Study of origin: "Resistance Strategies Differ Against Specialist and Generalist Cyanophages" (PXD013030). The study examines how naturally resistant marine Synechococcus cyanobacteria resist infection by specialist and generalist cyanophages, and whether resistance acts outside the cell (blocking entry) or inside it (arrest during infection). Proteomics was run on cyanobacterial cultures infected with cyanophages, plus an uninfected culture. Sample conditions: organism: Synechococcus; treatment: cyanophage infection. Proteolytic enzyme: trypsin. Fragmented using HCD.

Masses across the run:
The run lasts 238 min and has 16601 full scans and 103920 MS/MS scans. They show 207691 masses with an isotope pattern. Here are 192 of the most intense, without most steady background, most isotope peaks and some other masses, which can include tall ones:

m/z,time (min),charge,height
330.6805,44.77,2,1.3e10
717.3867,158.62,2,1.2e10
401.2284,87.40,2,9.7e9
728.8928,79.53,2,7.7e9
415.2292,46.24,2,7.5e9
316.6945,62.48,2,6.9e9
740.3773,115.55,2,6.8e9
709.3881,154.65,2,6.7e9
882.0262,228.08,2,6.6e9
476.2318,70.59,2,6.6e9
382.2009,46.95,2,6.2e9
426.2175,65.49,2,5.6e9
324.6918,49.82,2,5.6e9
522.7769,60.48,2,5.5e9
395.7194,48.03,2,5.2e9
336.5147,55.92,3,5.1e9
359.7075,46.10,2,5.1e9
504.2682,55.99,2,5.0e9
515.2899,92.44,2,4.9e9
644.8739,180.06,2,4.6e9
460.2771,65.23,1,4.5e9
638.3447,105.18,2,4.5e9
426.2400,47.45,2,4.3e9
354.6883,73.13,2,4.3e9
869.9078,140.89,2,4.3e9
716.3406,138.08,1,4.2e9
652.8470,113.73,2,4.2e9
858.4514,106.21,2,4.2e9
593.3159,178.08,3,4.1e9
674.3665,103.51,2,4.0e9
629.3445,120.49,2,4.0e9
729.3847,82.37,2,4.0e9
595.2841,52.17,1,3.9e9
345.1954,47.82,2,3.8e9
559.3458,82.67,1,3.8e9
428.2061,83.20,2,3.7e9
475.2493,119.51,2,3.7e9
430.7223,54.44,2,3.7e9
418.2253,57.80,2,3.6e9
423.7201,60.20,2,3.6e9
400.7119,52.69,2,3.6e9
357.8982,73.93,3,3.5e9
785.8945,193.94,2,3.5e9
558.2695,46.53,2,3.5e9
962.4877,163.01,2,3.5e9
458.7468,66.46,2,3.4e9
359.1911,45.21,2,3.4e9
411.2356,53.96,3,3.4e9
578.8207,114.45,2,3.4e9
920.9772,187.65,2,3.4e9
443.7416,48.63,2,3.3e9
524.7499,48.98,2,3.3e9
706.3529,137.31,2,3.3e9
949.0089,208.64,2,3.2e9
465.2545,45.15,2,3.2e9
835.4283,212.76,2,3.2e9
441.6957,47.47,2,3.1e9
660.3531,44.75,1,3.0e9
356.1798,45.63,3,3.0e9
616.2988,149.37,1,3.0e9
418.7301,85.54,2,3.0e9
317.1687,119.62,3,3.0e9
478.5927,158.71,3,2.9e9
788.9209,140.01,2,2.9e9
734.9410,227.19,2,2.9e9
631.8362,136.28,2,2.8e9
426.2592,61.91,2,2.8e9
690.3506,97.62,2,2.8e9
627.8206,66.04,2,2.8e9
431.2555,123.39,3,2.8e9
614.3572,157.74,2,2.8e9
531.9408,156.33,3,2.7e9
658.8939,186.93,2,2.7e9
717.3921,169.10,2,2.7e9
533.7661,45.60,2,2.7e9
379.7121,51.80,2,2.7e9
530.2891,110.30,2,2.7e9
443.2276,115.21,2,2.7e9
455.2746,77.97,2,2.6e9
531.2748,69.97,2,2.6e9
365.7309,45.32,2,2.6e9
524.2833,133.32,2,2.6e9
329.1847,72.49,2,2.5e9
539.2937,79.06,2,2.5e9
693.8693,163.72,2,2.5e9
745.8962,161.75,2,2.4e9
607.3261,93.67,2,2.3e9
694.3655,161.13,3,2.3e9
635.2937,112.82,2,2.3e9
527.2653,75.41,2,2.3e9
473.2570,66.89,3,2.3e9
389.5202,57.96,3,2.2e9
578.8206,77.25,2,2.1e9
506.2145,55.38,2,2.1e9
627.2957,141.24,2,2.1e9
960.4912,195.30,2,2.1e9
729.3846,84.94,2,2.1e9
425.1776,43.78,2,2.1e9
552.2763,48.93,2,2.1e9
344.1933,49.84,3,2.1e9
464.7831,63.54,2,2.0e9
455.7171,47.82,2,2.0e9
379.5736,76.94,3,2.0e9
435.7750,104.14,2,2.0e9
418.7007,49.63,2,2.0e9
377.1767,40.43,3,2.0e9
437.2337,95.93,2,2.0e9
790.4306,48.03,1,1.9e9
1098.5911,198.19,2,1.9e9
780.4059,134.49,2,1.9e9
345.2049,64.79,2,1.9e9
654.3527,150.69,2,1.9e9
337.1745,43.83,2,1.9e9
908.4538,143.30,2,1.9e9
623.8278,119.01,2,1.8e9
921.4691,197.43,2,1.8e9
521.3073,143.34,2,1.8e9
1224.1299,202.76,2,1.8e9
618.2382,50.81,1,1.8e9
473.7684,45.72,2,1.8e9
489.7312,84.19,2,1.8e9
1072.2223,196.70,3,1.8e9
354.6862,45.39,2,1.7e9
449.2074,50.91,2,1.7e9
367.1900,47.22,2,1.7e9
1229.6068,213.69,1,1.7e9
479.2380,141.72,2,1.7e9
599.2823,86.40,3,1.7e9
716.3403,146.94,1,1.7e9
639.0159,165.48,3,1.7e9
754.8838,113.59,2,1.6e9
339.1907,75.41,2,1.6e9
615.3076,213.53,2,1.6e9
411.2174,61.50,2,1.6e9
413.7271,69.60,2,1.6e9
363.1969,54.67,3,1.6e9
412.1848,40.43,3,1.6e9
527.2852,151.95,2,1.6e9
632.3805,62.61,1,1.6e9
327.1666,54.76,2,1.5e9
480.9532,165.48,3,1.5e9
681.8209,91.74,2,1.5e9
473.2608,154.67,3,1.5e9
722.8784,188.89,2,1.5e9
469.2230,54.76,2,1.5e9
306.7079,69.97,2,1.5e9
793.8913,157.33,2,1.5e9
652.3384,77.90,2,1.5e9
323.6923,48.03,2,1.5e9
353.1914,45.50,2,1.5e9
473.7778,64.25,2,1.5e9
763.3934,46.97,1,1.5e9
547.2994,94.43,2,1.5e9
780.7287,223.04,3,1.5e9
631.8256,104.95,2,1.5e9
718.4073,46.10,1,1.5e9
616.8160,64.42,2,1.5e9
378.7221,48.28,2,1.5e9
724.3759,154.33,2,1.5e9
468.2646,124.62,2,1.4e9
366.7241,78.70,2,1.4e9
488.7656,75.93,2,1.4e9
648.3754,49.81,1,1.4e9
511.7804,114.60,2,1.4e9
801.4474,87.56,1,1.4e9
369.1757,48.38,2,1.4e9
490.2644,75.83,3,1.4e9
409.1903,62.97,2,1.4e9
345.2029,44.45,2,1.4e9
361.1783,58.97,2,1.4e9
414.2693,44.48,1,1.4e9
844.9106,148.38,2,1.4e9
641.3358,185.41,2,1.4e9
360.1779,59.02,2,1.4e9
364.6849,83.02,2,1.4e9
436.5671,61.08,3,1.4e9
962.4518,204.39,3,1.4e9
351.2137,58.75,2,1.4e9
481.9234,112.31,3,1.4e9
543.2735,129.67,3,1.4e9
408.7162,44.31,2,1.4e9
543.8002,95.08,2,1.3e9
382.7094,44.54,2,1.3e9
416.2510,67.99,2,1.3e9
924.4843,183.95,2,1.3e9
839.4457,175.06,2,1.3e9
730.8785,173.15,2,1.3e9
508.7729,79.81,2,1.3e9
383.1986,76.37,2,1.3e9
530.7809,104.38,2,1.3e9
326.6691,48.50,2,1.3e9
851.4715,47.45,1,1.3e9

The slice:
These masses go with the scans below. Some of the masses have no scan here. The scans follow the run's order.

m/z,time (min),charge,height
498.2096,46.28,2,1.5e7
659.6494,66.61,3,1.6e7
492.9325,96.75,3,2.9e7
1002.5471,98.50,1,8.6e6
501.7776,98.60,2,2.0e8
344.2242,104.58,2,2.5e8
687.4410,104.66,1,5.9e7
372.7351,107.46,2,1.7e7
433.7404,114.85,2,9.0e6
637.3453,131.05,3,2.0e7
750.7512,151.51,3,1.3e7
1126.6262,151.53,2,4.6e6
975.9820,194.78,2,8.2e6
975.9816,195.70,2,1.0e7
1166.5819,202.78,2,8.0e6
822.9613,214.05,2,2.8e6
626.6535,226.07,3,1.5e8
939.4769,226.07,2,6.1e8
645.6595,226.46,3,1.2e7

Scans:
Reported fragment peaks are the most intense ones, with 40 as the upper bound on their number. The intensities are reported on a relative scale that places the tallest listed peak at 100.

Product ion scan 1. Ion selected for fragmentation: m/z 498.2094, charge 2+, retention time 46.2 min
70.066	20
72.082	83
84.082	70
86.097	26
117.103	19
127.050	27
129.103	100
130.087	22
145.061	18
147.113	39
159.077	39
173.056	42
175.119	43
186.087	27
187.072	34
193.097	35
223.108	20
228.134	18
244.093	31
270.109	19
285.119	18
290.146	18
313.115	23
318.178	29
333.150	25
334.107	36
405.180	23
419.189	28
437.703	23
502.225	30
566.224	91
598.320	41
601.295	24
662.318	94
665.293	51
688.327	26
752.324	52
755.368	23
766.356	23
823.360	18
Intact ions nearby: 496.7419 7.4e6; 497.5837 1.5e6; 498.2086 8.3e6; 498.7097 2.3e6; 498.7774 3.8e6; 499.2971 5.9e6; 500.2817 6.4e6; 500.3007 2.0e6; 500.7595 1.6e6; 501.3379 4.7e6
Identified fragments: V immonium 72.082; a2 145.061; b2 173.056; y1 175.119; b3 244.093; y2 290.146; b4-H2O 313.115; y5++ 333.150; int(ASVM(+15.99)) 405.180; y3 419.189; y4-CH4SO 502.225; y4 566.224; y5-CH4SO 601.295; y5 665.293; y6-CH4SO 688.327; y6 752.324; y7 823.360
Peptide call: GDASVM(+15.99)EDR
Reliability: 99%
Other contenders: none

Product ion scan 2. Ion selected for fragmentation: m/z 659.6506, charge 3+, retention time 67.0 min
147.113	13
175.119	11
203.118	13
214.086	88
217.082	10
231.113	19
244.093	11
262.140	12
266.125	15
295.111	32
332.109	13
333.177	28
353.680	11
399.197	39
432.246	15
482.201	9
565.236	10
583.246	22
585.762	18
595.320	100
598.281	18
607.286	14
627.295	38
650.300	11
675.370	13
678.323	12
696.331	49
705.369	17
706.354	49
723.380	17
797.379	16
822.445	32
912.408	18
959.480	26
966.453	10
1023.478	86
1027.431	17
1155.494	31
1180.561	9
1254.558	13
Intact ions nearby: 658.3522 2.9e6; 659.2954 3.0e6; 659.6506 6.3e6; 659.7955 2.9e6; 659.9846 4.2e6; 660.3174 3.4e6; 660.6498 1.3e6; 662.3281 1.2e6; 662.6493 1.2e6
Identified fragments: y1 147.113; int(SE) 217.082; int(DQ) 244.093; y2 262.140; b2 266.125; int(TDD) 332.109; y6-NH3++ 353.680; y3 399.197; b4 482.201; b5-H2O 565.236; b5 583.246; y5 595.320; b6-H2O 678.323; b6 696.331; y6-H2O 705.369; y6-NH3 706.354; y6 723.380; b7 797.379; y7 822.445; b8 912.408; b9 1027.431; b10 1155.494; y10 1180.561; b11 1254.558
Peptide call: HQSETLTDDQVQPVHDK
Reliability: 99%
Other contenders: none
Apparently also in the isolation window: FM(+15.99)GGSM(+15.99)GSVVGEK (2+), giving b2 295.111; y3 333.177; y4 432.246; y7 675.370; y10 966.453; y11 1023.478

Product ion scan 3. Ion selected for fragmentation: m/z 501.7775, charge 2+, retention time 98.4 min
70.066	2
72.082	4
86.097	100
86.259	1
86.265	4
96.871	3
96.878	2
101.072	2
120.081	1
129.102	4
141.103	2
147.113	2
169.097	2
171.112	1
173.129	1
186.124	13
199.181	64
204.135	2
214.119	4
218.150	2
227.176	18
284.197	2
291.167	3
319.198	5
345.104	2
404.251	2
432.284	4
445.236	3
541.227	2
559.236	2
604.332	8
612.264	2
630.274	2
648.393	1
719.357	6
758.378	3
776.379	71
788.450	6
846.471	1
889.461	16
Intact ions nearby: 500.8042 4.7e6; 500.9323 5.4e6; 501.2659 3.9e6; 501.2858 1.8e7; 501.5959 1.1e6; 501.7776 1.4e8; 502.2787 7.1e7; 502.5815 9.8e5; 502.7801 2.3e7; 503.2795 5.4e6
Identified fragments: L/I immonium 86.097; y1-H2O 129.102; y1 147.113; int(LG) 171.112; a2 199.181; y2 218.150; b2 227.176; b3 284.197; y3 319.198; int(GN(+0.98)GD) 345.104; y4 432.284; y9++ 445.236; y6 604.332; y7 719.357; y8 776.379; y9 889.461
Peptide call: ILGN(+0.98)GDLTAK
Reliability: 99%
Other contenders: none

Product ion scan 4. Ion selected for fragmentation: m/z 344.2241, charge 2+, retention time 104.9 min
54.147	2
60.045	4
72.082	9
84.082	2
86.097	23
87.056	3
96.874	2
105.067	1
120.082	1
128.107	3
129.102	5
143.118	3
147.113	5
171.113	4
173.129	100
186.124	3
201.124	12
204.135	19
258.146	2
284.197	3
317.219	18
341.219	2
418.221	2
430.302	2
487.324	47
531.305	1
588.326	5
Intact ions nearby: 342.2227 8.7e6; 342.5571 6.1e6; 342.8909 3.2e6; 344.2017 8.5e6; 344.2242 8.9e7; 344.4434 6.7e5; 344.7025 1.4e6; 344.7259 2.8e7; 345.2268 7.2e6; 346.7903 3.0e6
Identified fragments: a1 60.045; K-NH3 immonium 84.082; L/I immonium 86.097; y1-H2O 129.102; int(IG-CO) 143.118; y1 147.113; int(IG) 171.113; a2 173.129; y2-H2O 186.124; b2 201.124; y2 204.135; b3 258.146; int(IGI) 284.197; y3 317.219; int(GILG) 341.219; y4 430.302; y5 487.324
Peptide call: SIGILGK
Reliability: 99%
Other contenders: none

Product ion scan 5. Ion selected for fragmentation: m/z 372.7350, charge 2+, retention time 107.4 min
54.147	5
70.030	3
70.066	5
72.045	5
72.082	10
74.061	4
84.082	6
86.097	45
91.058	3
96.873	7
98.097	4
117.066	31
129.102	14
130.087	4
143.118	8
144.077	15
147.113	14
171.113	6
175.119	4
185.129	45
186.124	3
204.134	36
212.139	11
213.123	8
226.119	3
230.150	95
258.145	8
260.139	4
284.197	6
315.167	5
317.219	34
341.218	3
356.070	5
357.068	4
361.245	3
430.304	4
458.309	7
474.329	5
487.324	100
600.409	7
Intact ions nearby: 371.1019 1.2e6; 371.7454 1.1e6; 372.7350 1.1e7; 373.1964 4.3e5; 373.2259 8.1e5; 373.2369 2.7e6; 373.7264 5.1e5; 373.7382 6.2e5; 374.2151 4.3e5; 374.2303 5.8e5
Compared with scan 4, this peptide measures about 57.02 Da heavier. The peaks in common include scan 4's y1, y2, y3, y4 and y5. Shifted by that mass: that scan's b2 to 258.145, b3 to 315.167.
Identified fragments: K-NH3 immonium 84.082; L/I immonium 86.097; a1 117.066; y1-H2O 129.102; y1-NH3 130.087; int(IG-CO) 143.118; y1 147.113; int(IG) 171.113; y2-H2O 186.124; y2 204.134; a2 230.150; b2 258.145; int(IGI) 284.197; b3 315.167; y3 317.219; int(GILG) 341.218; y4 430.304; y5 487.324; y6 600.409
Peptide call: (+57.02)-SIGILGK
Reliability: 85%
Other contenders: none

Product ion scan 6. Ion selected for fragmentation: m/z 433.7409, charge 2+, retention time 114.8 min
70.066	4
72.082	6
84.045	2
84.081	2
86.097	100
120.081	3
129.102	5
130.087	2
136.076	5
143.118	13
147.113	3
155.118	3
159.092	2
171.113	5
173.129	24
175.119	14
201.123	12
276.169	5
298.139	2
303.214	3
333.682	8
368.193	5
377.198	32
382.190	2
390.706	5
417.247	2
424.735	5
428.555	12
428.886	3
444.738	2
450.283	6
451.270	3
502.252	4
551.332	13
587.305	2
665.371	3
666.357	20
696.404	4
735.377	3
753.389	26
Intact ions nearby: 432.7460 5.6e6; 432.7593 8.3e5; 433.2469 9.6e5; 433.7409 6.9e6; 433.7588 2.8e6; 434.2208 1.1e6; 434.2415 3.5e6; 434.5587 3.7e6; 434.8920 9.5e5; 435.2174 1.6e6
Identified fragments: K-NH3 immonium 84.081; L/I immonium 86.097; F immonium 120.081; a2 173.129; y1 175.119; b2 201.123; y4++ 276.169; b3-H2O 298.139; y2 303.214; y5++ 333.682; y6-H2O++ 368.193; y6++ 377.198; precursor-H2O++ 424.735; y3 450.283; y4 551.332; y5 666.357; y6-H2O 735.377; y6 753.389
Peptide call: LSDTFKR
Reliability: 99%
Other contenders: none

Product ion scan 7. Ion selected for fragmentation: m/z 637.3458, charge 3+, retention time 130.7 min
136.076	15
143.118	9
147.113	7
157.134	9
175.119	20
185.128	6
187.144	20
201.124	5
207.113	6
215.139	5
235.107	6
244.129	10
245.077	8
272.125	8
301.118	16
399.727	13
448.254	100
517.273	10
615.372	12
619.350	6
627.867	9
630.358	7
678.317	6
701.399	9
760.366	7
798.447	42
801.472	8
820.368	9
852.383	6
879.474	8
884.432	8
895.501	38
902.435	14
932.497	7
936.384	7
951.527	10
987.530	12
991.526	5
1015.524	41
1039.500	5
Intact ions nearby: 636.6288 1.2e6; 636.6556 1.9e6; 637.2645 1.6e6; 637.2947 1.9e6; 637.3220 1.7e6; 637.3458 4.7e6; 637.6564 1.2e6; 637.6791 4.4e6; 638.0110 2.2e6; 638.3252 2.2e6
Identified fragments: a2 157.134; y1 175.119; b2 185.128; int(TL-CO) 187.144; int(TL) 215.139; int(AAE) 272.125; y8++ 399.727; y9++ 448.254; y5 517.273; y6 630.358; y7 701.399; y8 798.447; b8-H2O 884.432; y9 895.501; b8 902.435; b9-CH4SO 951.527; a9 987.530; b9 1015.524
Peptide call: AIM(+15.99)RPESTLPPALAAAER
Reliability: 90%
Other contenders: none

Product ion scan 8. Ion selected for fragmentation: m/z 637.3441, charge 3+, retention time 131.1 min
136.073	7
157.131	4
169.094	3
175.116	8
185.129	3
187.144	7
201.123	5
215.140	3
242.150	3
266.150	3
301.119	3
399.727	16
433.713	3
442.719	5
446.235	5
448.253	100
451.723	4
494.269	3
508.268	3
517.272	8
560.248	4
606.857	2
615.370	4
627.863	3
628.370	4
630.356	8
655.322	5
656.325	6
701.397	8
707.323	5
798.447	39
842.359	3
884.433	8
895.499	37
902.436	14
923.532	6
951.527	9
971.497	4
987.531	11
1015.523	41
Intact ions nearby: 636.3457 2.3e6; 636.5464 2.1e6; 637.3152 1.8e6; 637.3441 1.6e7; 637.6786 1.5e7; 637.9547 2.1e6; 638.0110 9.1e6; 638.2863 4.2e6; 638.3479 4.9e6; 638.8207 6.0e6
The same precursor as scan 7 and at about the same time. Recurring here: that scan's y1, y5, y6, y7, y8, y8++, y9 and y9++.
Identified fragments: a2 157.131; y1 175.116; b2 185.129; int(TL-CO) 187.144; int(TL) 215.140; int(PPA) 266.150; y8++ 399.727; b8-H2O++ 442.719; y4 446.235; y9++ 448.253; b8++ 451.723; b9++ 508.268; y5 517.272; y6 630.356; y7 701.397; y8 798.447; b8-H2O 884.433; y9 895.499; b8 902.436; b9-CH4SO 951.527; a9 987.531; b9 1015.523
Peptide call: AIM(+15.99)RPESTLPPALAAAER
Reliability: 99%
Other contenders: none

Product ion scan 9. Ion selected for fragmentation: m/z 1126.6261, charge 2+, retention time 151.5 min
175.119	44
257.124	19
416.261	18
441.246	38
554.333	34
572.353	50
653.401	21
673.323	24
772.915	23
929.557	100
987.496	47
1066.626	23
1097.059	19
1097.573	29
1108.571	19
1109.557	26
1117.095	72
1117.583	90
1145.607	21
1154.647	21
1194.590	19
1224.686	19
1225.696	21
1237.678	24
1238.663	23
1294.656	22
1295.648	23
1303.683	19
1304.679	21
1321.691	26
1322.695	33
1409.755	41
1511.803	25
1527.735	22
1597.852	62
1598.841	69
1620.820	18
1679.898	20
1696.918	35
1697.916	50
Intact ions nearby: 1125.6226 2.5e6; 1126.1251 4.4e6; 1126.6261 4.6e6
Identified fragments: y1 175.119; int(QQ) 257.124; y3 416.261; b4 441.246; b5 554.333; y5 572.353; b6 653.401; y8 929.557; y9 1066.626; precursor-NH3++ 1117.095; y11 1224.686; y11 iso1 1225.696; b13-H2O 1303.683; b13-NH3 1304.679; b13 1321.691; b13 iso1 1322.695; y13 1409.755; y15 1597.852; y16-NH3 1679.898; y16 1696.918; y16 iso1 1697.916
Peptide call: IAQQIVSTGQASHPFIGVQLR via the M+2 peak
Reliability: 99%
Other contenders: none

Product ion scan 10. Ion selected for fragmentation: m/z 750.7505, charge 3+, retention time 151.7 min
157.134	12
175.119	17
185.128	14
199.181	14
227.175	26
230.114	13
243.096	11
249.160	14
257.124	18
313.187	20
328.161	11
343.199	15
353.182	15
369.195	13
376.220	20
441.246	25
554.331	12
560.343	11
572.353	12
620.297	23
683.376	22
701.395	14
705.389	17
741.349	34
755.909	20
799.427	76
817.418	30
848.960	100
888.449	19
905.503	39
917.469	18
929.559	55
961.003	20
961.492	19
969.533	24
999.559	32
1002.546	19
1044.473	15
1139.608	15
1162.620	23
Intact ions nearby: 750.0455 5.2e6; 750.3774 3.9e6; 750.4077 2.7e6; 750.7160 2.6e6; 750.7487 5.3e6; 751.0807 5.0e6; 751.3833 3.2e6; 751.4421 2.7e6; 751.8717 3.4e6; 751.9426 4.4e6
Identified fragments: a2 157.134; y1 175.119; b2 185.128; int(QQ) 257.124; b3 313.187; int(AQQ) 328.161; b4 441.246; b5 554.331; y5 572.353; y13++ 705.389; y14++ 755.909; y15++ 799.427; y16++ 848.960; y17++ 905.503; y8 929.559; y18++ 969.533
Peptide call: IAQQIVSTGQASHPFIGVQLR
Reliability: 99%
Other contenders: none

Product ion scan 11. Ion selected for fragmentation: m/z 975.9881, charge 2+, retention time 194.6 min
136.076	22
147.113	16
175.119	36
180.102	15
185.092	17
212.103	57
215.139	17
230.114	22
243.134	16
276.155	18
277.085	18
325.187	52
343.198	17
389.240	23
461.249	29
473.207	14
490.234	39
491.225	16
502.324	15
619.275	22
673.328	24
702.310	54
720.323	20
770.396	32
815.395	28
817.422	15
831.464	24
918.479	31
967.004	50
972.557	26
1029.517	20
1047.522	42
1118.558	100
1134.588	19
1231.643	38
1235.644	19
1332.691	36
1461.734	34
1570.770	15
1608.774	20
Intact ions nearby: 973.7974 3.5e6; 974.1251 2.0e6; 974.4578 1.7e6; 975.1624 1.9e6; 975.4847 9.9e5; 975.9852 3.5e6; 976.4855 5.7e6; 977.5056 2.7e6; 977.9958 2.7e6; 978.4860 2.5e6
Identified fragments: y1 147.113; b2-H2O 212.103; int(TL) 215.139; b2 230.114; int(IE) 243.134; y2 276.155; int(M(+15.99)E) 277.085; b3-H2O 325.187; b3 343.198; y3 389.240; b4 490.234; y4 502.324; b5 619.275; b6-H2O 702.310; b6 720.323; b7-H2O 815.395; y8 918.479; y9-H2O 1029.517; y9 1047.522; y10 1118.558; y11 1231.643; y12 1332.691; y13 1461.734; y14 1608.774
Peptide call: (+57.02)-ATLM(+15.99)ETIAETDEALIEK
Reliability: 65%
Other contenders: none

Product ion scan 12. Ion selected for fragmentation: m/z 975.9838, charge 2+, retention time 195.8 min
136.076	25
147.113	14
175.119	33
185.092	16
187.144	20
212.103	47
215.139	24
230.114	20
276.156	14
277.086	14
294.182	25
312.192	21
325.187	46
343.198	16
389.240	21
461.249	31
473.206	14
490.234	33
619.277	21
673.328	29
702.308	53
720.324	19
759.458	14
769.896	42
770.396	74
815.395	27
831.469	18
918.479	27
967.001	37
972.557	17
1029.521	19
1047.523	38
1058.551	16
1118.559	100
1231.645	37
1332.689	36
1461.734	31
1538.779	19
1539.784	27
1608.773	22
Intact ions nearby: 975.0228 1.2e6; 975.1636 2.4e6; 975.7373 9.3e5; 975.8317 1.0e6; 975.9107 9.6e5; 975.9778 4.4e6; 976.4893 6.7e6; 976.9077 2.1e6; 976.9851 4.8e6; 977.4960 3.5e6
Identified fragments: y1 147.113; int(TL-CO) 187.144; b2-H2O 212.103; int(TL) 215.139; b2 230.114; y2 276.156; int(M(+15.99)E) 277.086; b3-H2O 325.187; b3 343.198; y3 389.240; b4 490.234; b5 619.277; b6-H2O 702.308; b6 720.324; b7-H2O 815.395; y8 918.479; y9-H2O 1029.521; y9 1047.523; y10 1118.559; y11 1231.645; y12 1332.689; y13 1461.734; y14 1608.773
Peptide call: (+57.02)-ATLM(+15.99)ETIAETDEALIEK
Reliability: 60%
Other contenders: none

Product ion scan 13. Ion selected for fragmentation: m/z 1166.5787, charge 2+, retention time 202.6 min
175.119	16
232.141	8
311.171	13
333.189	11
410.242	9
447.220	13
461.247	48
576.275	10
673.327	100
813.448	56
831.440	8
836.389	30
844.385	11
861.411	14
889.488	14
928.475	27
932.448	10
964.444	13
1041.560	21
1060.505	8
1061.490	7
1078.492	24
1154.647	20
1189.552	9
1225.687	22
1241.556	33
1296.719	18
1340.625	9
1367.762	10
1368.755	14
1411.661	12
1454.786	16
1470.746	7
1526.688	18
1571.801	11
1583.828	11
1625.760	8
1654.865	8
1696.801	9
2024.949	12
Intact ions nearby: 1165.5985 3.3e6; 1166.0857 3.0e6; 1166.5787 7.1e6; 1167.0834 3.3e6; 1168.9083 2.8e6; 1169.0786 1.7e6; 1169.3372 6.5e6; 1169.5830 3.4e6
Identified fragments: y1 175.119; y7 813.448; y8 928.475; y9 1041.560; y10 1154.647; y11 1225.687; y12 1296.719; y13 1367.762; y13 iso1 1368.755; y14 1454.786; y15 1583.828; y16 1654.865
Peptide call: LTAC(+57.02)GSSAESAAALLDPVEAELR via the M+1 peak
Reliability: 99%
Other contenders: none

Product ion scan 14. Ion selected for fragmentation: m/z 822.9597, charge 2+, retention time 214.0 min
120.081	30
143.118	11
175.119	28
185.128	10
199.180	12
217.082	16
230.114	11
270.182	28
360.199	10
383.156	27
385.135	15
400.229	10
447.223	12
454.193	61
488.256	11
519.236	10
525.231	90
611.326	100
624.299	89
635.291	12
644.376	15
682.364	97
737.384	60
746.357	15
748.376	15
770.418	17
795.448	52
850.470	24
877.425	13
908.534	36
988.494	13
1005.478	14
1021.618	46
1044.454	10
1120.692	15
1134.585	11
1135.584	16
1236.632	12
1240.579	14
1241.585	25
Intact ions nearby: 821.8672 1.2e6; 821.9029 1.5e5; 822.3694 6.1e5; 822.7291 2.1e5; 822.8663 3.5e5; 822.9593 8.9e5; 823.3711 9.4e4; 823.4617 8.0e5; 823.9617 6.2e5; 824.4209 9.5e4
Identified fragments: y1 175.119; int(LA) 185.128; b4 383.156; y3 400.229; b5 454.193; b6 525.231; y5 611.326; b7 624.299; y6 682.364; b8 737.384; y7 795.448; b9 850.470; y8 908.534; y9 1021.618; y10 1120.692
Peptide call: (-17.03)-QAEAAAVLLLAPNPQR
Reliability: 99%
Other contenders: none

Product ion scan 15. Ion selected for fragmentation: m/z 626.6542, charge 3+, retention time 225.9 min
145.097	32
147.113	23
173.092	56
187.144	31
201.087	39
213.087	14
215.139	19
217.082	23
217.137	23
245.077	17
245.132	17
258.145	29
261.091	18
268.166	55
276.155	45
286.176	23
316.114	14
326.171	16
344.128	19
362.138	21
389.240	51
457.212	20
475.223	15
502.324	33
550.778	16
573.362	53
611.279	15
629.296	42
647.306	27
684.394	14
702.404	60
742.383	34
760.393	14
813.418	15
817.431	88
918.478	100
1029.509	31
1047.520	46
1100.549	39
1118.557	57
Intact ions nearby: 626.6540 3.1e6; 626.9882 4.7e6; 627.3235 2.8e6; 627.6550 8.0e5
Identified fragments: a2 145.097; y1 147.113; b2 173.092; int(TL-CO) 187.144; int(AE) 201.087; int(TL) 215.139; int(TD) 217.082; int(LM-CO) 217.137; int(DE) 245.077; int(LM) 245.132; y2-H2O 258.145; int(ME) 261.091; b3-H2O 268.166; y2 276.155; b3 286.176; int(DEA) 316.114; int(MET-H2O) 344.128; int(MET) 362.138; y3 389.240; int(TLME) 475.223; y4 502.324; y10-H2O++ 550.778; y5 573.362; b6-H2O 629.296; b6 647.306; y6-H2O 684.394; y6 702.404; b7-H2O 742.383; b7 760.393; b8-H2O 813.418; y7 817.431; y8 918.478; y9-H2O 1029.509; y9 1047.520; y10-H2O 1100.549; y10 1118.557
Peptide call: ATLMETIAETDEALIEK
Reliability: 99%
Other contenders: none

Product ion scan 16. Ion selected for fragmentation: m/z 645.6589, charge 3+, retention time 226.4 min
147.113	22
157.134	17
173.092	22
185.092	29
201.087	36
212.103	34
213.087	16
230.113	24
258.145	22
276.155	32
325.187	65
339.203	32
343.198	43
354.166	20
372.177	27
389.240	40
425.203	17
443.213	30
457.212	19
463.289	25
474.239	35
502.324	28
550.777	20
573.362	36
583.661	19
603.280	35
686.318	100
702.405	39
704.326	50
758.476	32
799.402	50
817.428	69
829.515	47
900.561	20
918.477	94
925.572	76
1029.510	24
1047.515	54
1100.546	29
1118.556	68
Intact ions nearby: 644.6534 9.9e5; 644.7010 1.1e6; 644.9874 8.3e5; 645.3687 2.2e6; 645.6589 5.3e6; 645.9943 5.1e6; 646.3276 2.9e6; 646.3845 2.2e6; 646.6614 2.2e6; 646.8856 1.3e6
Relative to scan 15, the neutral mass is about 57.01 Da heavier. Recurring here: scan 15's y1, y2, y3, y4, y5, y6, y8 and y9. Moved by the same mass: scan 15's b2 to 230.113, b3 to 343.198, b6 to 704.326.
Identified fragments: y1 147.113; int(AE-CO) 173.092; int(AE) 201.087; b2-H2O 212.103; b2 230.113; y2-H2O 258.145; y2 276.155; b3-H2O 325.187; b3 343.198; y3 389.240; b4 474.239; y4 502.324; y10-H2O++ 550.777; y5 573.362; b5 603.280; b6-H2O 686.318; y6 702.405; b6 704.326; b7-H2O 799.402; y8 918.477; y9-H2O 1029.510; y9 1047.515
Peptide call: (+57.02)-ATLMETIAETDEALIEK
Reliability: 70%
Other contenders: none

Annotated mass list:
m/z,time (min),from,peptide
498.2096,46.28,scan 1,GDASVM(+15.99)EDR
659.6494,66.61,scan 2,HQSETLTDDQVQPVHDK
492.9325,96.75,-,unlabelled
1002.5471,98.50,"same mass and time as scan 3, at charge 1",ILGN(+0.98)GDLTAK
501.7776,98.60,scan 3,ILGN(+0.98)GDLTAK
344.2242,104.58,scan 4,SIGILGK
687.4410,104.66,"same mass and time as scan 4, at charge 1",SIGILGK
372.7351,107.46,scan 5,(+57.02)-SIGILGK
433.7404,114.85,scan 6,LSDTFKR
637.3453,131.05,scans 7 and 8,AIM(+15.99)RPESTLPPALAAAER
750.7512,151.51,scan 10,IAQQIVSTGQASHPFIGVQLR
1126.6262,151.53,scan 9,IAQQIVSTGQASHPFIGVQLR via the M+2 peak
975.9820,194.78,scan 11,(+57.02)-ATLM(+15.99)ETIAETDEALIEK (uncertain)
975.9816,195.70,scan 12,(+57.02)-ATLM(+15.99)ETIAETDEALIEK (uncertain)
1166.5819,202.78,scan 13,LTAC(+57.02)GSSAESAAALLDPVEAELR via the M+1 peak
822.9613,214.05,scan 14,(-17.03)-QAEAAAVLLLAPNPQR
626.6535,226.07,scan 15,ATLMETIAETDEALIEK
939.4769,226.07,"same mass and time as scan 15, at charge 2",ATLMETIAETDEALIEK
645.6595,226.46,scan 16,(+57.02)-ATLMETIAETDEALIEK (uncertain)